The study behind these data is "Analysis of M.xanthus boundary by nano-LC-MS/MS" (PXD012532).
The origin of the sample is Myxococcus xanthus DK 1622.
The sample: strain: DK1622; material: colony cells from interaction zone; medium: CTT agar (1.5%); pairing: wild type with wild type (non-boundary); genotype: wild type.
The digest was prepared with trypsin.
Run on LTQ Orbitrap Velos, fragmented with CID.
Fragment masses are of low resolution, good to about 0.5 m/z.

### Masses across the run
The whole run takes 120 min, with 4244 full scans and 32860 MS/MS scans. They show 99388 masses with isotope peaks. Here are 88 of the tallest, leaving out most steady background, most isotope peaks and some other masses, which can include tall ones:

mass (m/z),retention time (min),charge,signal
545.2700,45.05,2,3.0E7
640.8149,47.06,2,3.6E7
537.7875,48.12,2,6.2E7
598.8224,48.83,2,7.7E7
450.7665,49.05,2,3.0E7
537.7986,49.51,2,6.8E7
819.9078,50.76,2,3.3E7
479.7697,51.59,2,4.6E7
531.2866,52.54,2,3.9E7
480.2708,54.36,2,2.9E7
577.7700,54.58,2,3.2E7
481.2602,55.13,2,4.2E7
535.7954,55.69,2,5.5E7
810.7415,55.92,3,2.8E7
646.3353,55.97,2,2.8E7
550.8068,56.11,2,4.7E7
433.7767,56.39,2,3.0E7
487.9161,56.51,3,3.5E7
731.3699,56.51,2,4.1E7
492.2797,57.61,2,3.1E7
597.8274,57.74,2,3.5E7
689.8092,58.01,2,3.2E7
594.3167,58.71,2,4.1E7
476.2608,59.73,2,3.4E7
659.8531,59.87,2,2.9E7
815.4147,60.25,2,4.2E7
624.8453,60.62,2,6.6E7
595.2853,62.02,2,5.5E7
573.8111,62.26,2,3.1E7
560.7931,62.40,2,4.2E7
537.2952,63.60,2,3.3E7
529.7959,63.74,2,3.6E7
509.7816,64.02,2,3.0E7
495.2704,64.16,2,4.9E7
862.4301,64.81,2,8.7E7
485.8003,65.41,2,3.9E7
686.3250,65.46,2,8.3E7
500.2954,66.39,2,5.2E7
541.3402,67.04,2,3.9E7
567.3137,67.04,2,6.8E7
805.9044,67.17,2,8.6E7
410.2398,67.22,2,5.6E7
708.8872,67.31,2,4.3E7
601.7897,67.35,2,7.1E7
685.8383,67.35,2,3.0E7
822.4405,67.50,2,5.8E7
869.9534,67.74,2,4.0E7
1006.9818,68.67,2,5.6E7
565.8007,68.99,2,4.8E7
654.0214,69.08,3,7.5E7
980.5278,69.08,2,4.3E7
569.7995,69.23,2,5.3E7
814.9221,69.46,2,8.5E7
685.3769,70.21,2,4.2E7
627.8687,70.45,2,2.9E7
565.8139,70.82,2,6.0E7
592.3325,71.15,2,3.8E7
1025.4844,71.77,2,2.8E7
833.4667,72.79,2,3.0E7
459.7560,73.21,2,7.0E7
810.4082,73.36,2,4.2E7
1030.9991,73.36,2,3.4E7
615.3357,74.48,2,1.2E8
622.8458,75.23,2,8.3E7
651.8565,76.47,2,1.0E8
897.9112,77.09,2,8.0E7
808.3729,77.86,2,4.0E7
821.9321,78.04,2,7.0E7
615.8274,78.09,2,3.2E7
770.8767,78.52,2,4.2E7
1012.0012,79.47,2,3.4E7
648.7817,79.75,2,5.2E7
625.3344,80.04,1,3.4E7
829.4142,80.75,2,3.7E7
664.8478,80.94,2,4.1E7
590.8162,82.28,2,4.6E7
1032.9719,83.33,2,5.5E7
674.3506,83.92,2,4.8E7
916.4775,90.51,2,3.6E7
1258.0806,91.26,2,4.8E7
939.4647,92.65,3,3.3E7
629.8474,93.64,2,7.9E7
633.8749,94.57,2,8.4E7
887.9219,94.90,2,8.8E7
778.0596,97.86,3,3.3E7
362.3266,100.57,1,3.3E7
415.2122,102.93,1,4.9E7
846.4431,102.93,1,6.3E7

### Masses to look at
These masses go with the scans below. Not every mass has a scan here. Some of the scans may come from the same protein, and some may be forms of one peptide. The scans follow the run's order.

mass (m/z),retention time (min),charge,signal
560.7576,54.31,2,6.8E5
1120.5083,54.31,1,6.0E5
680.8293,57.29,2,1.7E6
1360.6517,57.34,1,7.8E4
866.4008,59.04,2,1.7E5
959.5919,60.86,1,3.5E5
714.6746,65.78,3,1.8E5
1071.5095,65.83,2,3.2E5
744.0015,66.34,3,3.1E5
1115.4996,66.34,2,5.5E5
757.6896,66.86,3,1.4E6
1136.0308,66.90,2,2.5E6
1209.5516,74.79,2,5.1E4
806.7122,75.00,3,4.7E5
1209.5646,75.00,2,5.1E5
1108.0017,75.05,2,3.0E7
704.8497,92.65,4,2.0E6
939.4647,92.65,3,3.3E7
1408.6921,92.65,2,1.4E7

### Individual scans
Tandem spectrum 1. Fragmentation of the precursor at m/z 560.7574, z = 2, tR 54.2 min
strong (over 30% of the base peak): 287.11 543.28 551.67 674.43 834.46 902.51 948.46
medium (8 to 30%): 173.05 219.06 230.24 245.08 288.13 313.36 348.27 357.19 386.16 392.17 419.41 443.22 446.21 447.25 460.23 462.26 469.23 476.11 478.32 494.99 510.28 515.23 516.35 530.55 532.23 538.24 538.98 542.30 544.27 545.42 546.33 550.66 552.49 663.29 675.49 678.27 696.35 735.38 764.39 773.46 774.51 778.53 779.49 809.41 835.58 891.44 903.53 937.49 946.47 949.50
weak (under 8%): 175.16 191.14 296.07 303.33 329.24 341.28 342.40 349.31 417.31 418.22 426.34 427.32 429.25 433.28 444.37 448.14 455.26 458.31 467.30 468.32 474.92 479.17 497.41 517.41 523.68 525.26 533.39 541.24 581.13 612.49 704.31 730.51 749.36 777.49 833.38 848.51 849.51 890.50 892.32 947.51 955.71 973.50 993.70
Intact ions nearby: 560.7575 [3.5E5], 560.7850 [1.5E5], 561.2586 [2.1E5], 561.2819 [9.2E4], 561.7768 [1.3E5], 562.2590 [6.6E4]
Likeliest peptide: C[+57.0215]PVTGYGVGGPG
Estimated confidence: confident
Next best: none
From: a variant or close relative of TonB-dependent transporter Oar (oar, P38370)
Ions assigned: 173.05: y2, 230.24: y3 or a2, 287.11: y4, 329.24: a3, 357.19: b3, 386.16: y5, 443.22: y6, 444.37: y6 iso1, 458.31: b4, 515.23: b5, 551.67: parent-H2O++, 663.29: y8, 678.27: b6, 735.38: b7, 764.39: y9, 834.46: b8, 835.58: b8 iso1, 891.44: b9, 892.32: b9 iso1, 948.46: b10, 949.50: b10 iso1

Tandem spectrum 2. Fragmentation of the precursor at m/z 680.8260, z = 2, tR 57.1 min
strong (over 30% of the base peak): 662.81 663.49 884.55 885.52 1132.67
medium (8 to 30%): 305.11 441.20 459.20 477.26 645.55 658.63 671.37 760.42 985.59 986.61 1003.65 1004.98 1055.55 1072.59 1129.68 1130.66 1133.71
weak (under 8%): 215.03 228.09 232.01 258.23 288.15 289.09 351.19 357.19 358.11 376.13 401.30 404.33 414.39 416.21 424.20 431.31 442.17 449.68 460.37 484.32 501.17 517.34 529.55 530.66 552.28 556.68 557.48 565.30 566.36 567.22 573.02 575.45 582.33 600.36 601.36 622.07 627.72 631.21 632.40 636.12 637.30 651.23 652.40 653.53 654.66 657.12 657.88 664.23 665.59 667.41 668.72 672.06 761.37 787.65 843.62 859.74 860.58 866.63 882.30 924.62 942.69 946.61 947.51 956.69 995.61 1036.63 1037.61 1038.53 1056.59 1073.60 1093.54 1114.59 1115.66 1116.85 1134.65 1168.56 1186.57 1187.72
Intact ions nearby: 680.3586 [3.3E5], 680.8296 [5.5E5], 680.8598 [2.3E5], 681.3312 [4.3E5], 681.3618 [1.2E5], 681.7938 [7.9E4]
Likeliest peptide: AC[+57.0215]GSTPEEQLLR
Estimated confidence: confident
Next best: none
From: a variant or close relative of TonB-dependent transporter Oar (oar, P38370)
Ions assigned: 289.09: b3, 376.13: b4, 401.30: y3, 459.20: b5-H2O, 460.37: b5-H2O iso1, 477.26: b5, 529.55: y4, 645.55: y11++, 658.63: y5, 866.63: y7-H2O, 884.55: y7, 885.52: y7 iso1, 985.59: y8, 986.61: y8 iso1, 1055.55: b10-H2O or y9-NH3, 1072.59: y9, 1129.68: y10, 1130.66: y10 iso1, 1168.56: b11-H2O, 1186.57: b11, 1187.72: b11 iso1

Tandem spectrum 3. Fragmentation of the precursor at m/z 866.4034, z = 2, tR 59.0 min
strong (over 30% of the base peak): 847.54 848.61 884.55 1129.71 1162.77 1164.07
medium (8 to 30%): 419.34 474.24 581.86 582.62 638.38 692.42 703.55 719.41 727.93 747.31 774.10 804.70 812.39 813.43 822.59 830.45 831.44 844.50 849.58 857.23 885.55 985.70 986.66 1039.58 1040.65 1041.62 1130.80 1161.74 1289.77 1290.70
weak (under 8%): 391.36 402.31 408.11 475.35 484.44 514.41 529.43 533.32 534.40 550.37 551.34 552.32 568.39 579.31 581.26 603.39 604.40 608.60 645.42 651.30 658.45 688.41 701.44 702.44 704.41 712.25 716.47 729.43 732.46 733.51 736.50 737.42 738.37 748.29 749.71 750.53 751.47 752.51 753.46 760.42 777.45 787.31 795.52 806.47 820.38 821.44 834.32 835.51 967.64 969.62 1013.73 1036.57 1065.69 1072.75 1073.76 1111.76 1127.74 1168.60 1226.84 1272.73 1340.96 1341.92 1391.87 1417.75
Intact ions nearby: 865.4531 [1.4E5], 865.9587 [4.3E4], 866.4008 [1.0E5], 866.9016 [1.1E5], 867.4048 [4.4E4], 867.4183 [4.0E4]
Relative to scan 2, the neutral mass is about 371.15 Da heavier. Recurring here: that scan's y4, y5, y7, y8, y9 and y10. Shifted by that mass: that scan's b4 to 747.31 (b8 here), b5 to 848.61 (b9 here).
Likeliest peptide: GQEGAC[+57.0215]GSTPEEQLLR
Estimated confidence: confident
Next best: none
From: a variant or close relative of TonB-dependent transporter Oar (oar, P38370)
Ions assigned: 529.43: y4, 603.39: b6, 658.45: y5, 719.41: a8, 729.43: b8-H2O, 747.31: b8, 748.29: b8 iso1, 774.10: y14++, 830.45: b9-H2O, 848.61: b9, 849.58: b9 iso1, 884.55: y7, 885.55: y7 iso1, 967.64: y8-H2O, 985.70: y8, 986.66: y8 iso1, 1072.75: y9, 1073.76: y9 iso1, 1111.76: y10-H2O, 1129.71: y10, 1130.80: y10 iso1, 1272.73: y11-NH3, 1289.77: y11, 1290.70: y11 iso1, 1417.75: y13

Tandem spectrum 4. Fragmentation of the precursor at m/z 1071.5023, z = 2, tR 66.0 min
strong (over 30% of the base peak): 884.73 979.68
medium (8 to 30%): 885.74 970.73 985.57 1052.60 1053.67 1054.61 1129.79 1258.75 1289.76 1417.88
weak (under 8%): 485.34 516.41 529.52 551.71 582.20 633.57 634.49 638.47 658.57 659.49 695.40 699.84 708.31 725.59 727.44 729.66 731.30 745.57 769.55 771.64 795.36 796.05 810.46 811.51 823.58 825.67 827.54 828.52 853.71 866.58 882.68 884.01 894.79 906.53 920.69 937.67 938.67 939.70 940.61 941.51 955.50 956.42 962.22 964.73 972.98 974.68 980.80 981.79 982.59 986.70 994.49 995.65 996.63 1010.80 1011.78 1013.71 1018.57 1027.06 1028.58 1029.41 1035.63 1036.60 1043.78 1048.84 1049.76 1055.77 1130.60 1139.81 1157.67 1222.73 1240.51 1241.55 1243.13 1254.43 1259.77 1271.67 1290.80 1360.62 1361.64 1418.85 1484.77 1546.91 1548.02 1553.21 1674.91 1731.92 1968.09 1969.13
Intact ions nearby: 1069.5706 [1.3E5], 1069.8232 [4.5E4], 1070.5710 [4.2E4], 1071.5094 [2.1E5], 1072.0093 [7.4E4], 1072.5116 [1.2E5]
Relative to scan 3, this peptide measures about 410.20 Da heavier. Recurring here: that scan's y4, y5, y7, y10, y11 and y13. Moved by the same mass, divided by the ion's charge: scan 3's b6 to 1013.71 (b10 here), b8 to 1157.67 (b12 here), b9 to 1258.75 (b13 here), y14++ to 979.68 (y18++ here).
Likeliest peptide: ALPEGQEGAC[+57.0215]GSTPEEQLLR
Estimated confidence: confident
Next best: none
From: a variant or close relative of TonB-dependent transporter Oar (oar, P38370)
Ions assigned: 529.52: y4, 658.57: y5, 725.59: b7, 769.55: y6-H2O, 853.71: b9, 884.73: y7, 885.74: y7 iso1, 970.73: y18-H2O++, 979.68: y18++, 985.57: y8 or a10, 996.63: b10-NH3, 1013.71: b10, 1052.60: b11-H2O, 1053.67: b11-NH3, 1054.61: b11-NH3 iso1, 1129.79: y10, 1130.60: y10 iso1, 1157.67: b12, 1258.75: b13, 1259.77: b13 iso1, 1289.76: y11, 1290.80: y11 iso1, 1417.88: y13, 1418.85: y13 iso1, 1484.77: b15, 1546.91: y14, 1548.02: y14 iso1, 1674.91: y15, 1731.92: y16, 1968.09: b19, 1969.13: b19 iso1

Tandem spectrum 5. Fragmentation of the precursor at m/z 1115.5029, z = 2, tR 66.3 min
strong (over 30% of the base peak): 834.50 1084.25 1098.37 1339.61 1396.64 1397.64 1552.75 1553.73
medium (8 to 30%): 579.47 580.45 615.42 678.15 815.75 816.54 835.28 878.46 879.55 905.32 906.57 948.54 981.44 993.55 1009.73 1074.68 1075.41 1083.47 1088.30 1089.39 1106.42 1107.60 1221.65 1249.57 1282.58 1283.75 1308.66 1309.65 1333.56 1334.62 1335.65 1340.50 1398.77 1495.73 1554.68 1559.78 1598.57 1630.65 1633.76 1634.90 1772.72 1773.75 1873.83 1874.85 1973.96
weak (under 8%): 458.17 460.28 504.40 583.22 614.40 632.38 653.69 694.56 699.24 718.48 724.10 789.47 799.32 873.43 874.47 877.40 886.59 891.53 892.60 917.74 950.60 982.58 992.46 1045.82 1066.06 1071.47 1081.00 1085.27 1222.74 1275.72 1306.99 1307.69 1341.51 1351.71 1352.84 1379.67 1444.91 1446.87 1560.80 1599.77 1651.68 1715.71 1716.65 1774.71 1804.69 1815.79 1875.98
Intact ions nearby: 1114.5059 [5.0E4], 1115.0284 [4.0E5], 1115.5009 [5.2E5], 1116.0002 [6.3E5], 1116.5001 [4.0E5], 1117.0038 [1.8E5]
Compared with scan 1, the neutral mass is about 1109.49 Da heavier. The peaks in common include that scan's b4, b9 and b10. Shifted by that mass: scan 1's y2 to 1282.58 (y11 here), y4 to 1396.64 (y13 here), y5 to 1495.73 (y14 here), y6 to 1552.75 (y15 here), y8 to 1772.72 (y17 here).
Likeliest peptide: C[+57.0215]PVTGYGVGGPGFM[+15.9949]SDQTLDR
Estimated confidence: confident
Next best: none
From: a variant or close relative of TonB-dependent transporter Oar (oar, P38370)
Ions assigned: 458.17: b4, 504.40: y4, 614.40: y5-H2O, 615.42: y5-NH3, 632.38: y5, 834.50: y7, 873.43: b9-H2O, 891.53: b9, 948.54: b10, 981.44: y8, 982.58: y8 iso1, 1106.42: parent-H2O++, 1249.57: b13, 1282.58: y11, 1283.75: y11 iso1, 1339.61: y12, 1340.50: y12 iso1, 1396.64: y13, 1397.64: y13 iso1, 1495.73: y14, 1552.75: y15, 1598.57: b16, 1715.71: y16, 1716.65: y16 iso1, 1772.72: y17, 1773.75: y17 iso1, 1873.83: y18, 1874.85: y18 iso1

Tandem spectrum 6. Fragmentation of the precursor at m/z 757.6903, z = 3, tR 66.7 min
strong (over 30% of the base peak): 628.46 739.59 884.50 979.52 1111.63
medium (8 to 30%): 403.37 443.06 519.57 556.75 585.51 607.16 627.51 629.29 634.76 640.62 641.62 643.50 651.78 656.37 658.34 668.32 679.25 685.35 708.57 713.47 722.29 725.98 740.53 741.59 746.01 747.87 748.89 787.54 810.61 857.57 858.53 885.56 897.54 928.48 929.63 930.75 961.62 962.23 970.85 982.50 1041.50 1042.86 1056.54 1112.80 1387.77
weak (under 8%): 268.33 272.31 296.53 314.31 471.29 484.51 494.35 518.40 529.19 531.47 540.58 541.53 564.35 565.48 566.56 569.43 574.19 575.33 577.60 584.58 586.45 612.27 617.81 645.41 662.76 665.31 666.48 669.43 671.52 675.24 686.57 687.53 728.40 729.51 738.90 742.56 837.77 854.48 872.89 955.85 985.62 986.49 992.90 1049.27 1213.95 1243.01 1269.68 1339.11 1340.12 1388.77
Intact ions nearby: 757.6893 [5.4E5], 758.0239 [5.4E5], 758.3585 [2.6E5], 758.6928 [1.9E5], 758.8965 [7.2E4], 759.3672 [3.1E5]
Compared with scan 4, this peptide measures about 129.06 Da heavier. Shared peaks include scan 4's y5, y7 and y18++. Moved by the same mass: scan 4's b7 to 854.48 (b8 here), b9 to 982.50 (b10 here), b13 to 1387.77 (b14 here).
Likeliest peptide: EALPEGQEGAC[+57.0215]GSTPEEQLLR
Estimated confidence: confident
Next best: none
From: a variant or close relative of TonB-dependent transporter Oar (oar, P38370)
Ions assigned: 314.31: b3, 565.48: y10++, 634.76: b13-H2O++, 645.41: y11++, 658.34: y5, 685.35: b14-H2O++, 787.54: y6, 854.48: b8, 857.57: y16-H2O++, 884.50: y7, 885.56: y7 iso1, 979.52: y18++, 982.50: b10, 985.62: y8, 1387.77: b14, 1388.77: b14 iso1

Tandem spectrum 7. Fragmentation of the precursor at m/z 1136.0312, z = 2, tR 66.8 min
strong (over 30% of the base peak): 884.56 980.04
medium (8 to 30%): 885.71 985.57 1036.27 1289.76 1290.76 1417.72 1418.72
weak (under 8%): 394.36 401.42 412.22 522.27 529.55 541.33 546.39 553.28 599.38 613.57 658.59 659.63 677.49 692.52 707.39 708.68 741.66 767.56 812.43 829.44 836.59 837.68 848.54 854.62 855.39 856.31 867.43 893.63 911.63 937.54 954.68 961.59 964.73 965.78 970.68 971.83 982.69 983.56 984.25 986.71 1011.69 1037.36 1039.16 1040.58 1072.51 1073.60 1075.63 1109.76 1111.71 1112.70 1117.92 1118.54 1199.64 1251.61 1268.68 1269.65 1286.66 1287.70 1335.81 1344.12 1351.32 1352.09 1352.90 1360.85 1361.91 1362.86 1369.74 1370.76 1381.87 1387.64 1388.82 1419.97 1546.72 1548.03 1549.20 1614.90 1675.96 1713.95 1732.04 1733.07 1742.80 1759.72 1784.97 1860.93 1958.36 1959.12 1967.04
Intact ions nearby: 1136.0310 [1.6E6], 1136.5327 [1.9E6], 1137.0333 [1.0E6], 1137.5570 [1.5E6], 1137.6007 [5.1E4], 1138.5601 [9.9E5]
The same neutral mass as scan 6, at another charge and at about the same time. Shared peaks include that scan's b8, b10, b14, y5, y7 and y8.
Likeliest peptide: EALPEGQEGAC[+57.0215]GSTPEEQLLR
Estimated confidence: confident
Next best: none
From: a variant or close relative of TonB-dependent transporter Oar (oar, P38370)
Ions assigned: 401.42: y3, 529.55: y4, 658.59: y5, 659.63: y5 iso1, 707.39: b7-H2O, 836.59: b8-H2O, 837.68: b8-H2O iso1, 854.62: b8, 884.56: y7, 885.71: y7 iso1, 970.68: y18-H2O++, 982.69: b10, 983.56: b10 iso1, 985.57: y8, 986.71: y8 iso1, 1036.27: y19++, 1269.65: b13-NH3, 1286.66: b13, 1287.70: b13 iso1, 1289.76: y11, 1290.76: y11 iso1, 1360.85: y12, 1369.74: b14-H2O, 1387.64: b14, 1388.82: b14 iso1, 1417.72: y13, 1546.72: y14, 1732.04: y16, 1733.07: y16 iso1

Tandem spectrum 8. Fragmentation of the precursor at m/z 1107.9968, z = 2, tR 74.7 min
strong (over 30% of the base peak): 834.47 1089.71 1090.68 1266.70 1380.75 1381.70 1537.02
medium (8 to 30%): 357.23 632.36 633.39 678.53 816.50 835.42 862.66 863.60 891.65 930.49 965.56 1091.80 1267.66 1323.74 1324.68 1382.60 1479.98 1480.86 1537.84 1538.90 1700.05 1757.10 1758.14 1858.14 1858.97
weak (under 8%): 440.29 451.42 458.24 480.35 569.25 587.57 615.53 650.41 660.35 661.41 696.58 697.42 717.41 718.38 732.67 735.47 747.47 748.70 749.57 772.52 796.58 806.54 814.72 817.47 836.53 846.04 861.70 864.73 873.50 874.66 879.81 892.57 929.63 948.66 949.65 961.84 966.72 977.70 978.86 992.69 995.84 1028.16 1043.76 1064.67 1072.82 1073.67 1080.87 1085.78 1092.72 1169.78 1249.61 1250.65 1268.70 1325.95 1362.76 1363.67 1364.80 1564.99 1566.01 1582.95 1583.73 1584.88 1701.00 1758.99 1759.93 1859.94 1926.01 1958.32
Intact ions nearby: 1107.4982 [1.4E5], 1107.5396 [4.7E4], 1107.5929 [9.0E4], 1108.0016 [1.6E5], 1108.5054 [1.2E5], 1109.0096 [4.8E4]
Likeliest peptide: C[+57.0215]PVTGYGVGGPGFMSDQ[+0.9840]TLDR
Estimated confidence: possible
Next best: C[+57.0215]PVTGYGVGGPGFMSDQTLDR at M+1 (unlikely)
From: a variant or close relative of TonB-dependent transporter Oar (oar, P38370), if the peptide is right
Ions assigned (first sequence): 357.23: b3, 440.29: b4-H2O, 458.24: b4, 633.39: y5, 650.41: a6, 660.35: b6-H2O, 678.53: b6, 717.41: b7-H2O, 735.47: b7, 806.54: a8, 816.50: b8-H2O, 834.47: b8, 835.42: y7, 836.53: y7 iso1, 863.60: a9, 873.50: b9-H2O, 891.65: b9, 892.57: b9 iso1, 930.49: b10-H2O, 948.66: b10, 949.65: b10 iso1, 1028.16: y20++, 1267.66: y11, 1268.70: y11 iso1, 1324.68: y12, 1362.76: b14-H2O, 1380.75: b14, 1381.70: y13, 1382.60: y13 iso1, 1926.01: b19

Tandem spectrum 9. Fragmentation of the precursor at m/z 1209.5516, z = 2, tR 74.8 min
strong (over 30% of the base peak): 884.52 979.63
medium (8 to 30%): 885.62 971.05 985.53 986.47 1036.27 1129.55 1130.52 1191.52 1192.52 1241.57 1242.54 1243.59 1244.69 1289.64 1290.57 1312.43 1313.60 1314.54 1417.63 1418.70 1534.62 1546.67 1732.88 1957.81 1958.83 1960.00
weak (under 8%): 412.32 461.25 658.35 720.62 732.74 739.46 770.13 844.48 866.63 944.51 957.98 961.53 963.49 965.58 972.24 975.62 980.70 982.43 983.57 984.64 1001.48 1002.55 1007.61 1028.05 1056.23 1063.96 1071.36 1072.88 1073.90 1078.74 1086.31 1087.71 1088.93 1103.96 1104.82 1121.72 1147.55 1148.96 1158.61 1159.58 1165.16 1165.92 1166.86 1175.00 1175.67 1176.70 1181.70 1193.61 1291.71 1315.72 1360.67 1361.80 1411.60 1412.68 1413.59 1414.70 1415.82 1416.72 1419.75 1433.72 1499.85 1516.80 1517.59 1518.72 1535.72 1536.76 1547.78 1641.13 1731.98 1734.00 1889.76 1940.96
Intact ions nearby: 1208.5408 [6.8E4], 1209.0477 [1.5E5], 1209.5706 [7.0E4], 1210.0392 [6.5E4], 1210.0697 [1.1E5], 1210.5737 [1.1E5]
Relative to scan 6, this peptide measures about 147.04 Da heavier. Shared peaks include scan 6's y5, y7, y8 and y18++. Moved by the same mass: that scan's b3 to 461.25 (b4 here), b8 to 1001.48 (b9 here), b14 to 1534.62 (b15 here).
Likeliest peptide: FEALPEGQEGAC[+57.0215]GSTPEEQLLR
Estimated confidence: probable
Next best: none
From: a variant or close relative of TonB-dependent transporter Oar (oar, P38370)
Ions assigned: 461.25: b4, 658.35: y5, 844.48: a8, 884.52: y7, 885.62: y7 iso1, 979.63: y18++, 983.57: b9-H2O, 985.53: y8, 1001.48: b9, 1002.55: b9 iso1, 1036.27: y19++, 1129.55: y10 or b11, 1289.64: y11, 1290.57: y11 iso1, 1360.67: y12, 1361.80: y12 iso1, 1417.63: y13, 1418.70: y13 iso1, 1433.72: b14, 1534.62: b15, 1535.72: b15 iso1, 1546.67: y14, 1547.78: y14 iso1, 1889.76: b18, 1957.81: y18, 1958.83: y18 iso1

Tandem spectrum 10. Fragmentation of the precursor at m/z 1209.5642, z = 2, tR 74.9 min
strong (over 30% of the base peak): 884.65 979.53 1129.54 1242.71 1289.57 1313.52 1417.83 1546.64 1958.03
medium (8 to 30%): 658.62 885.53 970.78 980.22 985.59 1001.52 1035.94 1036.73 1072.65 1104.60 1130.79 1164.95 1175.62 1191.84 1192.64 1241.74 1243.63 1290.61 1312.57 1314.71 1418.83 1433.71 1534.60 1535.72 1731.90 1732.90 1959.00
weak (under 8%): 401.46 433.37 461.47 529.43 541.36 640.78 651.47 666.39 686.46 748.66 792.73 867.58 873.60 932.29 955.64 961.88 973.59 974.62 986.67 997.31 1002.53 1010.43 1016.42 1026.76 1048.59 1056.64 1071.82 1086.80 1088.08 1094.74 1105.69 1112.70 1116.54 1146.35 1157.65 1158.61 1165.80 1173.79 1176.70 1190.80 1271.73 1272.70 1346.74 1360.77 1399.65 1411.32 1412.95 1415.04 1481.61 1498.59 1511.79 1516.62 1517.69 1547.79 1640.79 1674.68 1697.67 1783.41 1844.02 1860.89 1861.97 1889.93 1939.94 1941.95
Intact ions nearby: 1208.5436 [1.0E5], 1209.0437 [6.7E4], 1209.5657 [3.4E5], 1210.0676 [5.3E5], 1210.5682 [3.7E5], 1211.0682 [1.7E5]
The same precursor as scan 9 and at about the same time. Recurring here: that scan's y7, y8, y12, y13, y14, y18, y18++ and y19++.
Likeliest peptide: FEALPEGQEGAC[+57.0215]GSTPEEQLLR
Estimated confidence: confident
Next best: none
From: a variant or close relative of TonB-dependent transporter Oar (oar, P38370)
Ions assigned: 401.46: y3, 433.37: a4, 461.47: b4, 529.43: y4, 658.62: y5, 867.58: y7-NH3, 884.65: y7, 885.53: y7 iso1, 970.78: y18-H2O++, 973.59: a9, 979.53: y18++, 985.59: y8, 986.67: y8 iso1, 1001.52: b9, 1002.53: b9 iso1, 1035.94: y19++, 1072.65: y9, 1129.54: b11 or y10, 1289.57: y11 or b12, 1346.74: b13, 1360.77: y12, 1399.65: y13-H2O, 1417.83: y13, 1418.83: y13 iso1, 1433.71: b14, 1516.62: b15-H2O, 1517.69: b15-NH3, 1534.60: b15, 1535.72: b15 iso1, 1546.64: y14, 1547.79: y14 iso1, 1731.90: y16, 1732.90: y16 iso1, 1860.89: y17, 1889.93: b18, 1939.94: y18-H2O, 1958.03: y18, 1959.00: y18 iso1

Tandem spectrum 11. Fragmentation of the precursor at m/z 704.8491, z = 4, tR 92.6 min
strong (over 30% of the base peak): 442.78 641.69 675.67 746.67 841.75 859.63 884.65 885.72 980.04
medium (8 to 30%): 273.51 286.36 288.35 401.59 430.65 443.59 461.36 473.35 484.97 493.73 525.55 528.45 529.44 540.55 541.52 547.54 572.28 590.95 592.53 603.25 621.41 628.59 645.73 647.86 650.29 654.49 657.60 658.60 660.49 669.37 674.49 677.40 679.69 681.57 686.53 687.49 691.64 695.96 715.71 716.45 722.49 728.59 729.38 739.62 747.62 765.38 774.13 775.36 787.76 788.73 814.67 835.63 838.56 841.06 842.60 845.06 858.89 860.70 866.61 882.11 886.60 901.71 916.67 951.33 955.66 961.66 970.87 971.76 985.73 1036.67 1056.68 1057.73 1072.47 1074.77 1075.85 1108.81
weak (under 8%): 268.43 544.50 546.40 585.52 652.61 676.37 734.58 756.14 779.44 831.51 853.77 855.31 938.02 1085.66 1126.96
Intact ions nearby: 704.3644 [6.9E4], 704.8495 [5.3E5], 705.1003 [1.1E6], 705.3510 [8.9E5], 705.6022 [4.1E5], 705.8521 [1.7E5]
Relative to scan 10, the neutral mass is about 398.25 Da heavier. Shared peaks include scan 10's y3, y5, y7 and y8. Shifted by that mass: that scan's b4 to 859.63 (b8 here).
Likeliest peptide: ALTLFEALPEGQEGAC[+57.0215]GSTPEEQLLR
Estimated confidence: confident
Next best: none
From: a variant or close relative of TonB-dependent transporter Oar (oar, P38370)
Ions assigned: 268.43: b3-H2O, 286.36: b3, 288.35: y2, 401.59: y3, 442.78: y7++, 546.40: b5, 658.60: y5, 675.67: b6, 728.59: b7-H2O, 746.67: b7, 747.62: b7 iso1, 774.13: y14++, 787.76: y6, 788.73: y6 iso1, 841.75: b8-H2O, 842.60: b8-H2O iso1, 859.63: b8, 860.70: b8 iso1, 866.61: y16++ or y7-H2O, 884.65: y7, 885.72: y7 iso1, 916.67: b18++, 985.73: y8, 1085.66: b10

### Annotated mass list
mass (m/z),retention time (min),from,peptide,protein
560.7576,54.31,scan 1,C[+57.0215]PVTGYGVGGPG,a variant or close relative of oar
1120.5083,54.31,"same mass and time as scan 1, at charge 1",C[+57.0215]PVTGYGVGGPG,a variant or close relative of oar
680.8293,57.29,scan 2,AC[+57.0215]GSTPEEQLLR,a variant or close relative of oar
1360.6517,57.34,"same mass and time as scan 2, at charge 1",AC[+57.0215]GSTPEEQLLR,a variant or close relative of oar
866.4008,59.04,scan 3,GQEGAC[+57.0215]GSTPEEQLLR,a variant or close relative of oar
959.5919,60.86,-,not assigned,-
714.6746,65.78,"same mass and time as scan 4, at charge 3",ALPEGQEGAC[+57.0215]GSTPEEQLLR,a variant or close relative of oar
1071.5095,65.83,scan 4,ALPEGQEGAC[+57.0215]GSTPEEQLLR,a variant or close relative of oar
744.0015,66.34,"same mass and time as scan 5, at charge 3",C[+57.0215]PVTGYGVGGPGFM[+15.9949]SDQTLDR,a variant or close relative of oar
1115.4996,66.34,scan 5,C[+57.0215]PVTGYGVGGPGFM[+15.9949]SDQTLDR,a variant or close relative of oar
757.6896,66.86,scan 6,EALPEGQEGAC[+57.0215]GSTPEEQLLR,a variant or close relative of oar
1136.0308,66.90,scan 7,EALPEGQEGAC[+57.0215]GSTPEEQLLR,a variant or close relative of oar
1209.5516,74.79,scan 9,FEALPEGQEGAC[+57.0215]GSTPEEQLLR,a variant or close relative of oar
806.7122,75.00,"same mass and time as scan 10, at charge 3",FEALPEGQEGAC[+57.0215]GSTPEEQLLR,a variant or close relative of oar
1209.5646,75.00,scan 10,FEALPEGQEGAC[+57.0215]GSTPEEQLLR,a variant or close relative of oar
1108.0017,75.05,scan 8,C[+57.0215]PVTGYGVGGPGFMSDQ[+0.9840]TLDR (only a guess),"a variant or close relative of oar, if the peptide is right"
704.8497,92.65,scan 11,ALTLFEALPEGQEGAC[+57.0215]GSTPEEQLLR,a variant or close relative of oar
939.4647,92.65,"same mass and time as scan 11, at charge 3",ALTLFEALPEGQEGAC[+57.0215]GSTPEEQLLR,a variant or close relative of oar
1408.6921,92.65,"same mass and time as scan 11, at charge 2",ALTLFEALPEGQEGAC[+57.0215]GSTPEEQLLR,a variant or close relative of oar

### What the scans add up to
- Scans 1, 2, 3, 4, 5, 6, 7, 9, 10 and 11: 8 peptides of TonB-dependent transporter Oar (oar, P38370) or of its close relatives. Scan 8 may belong here too.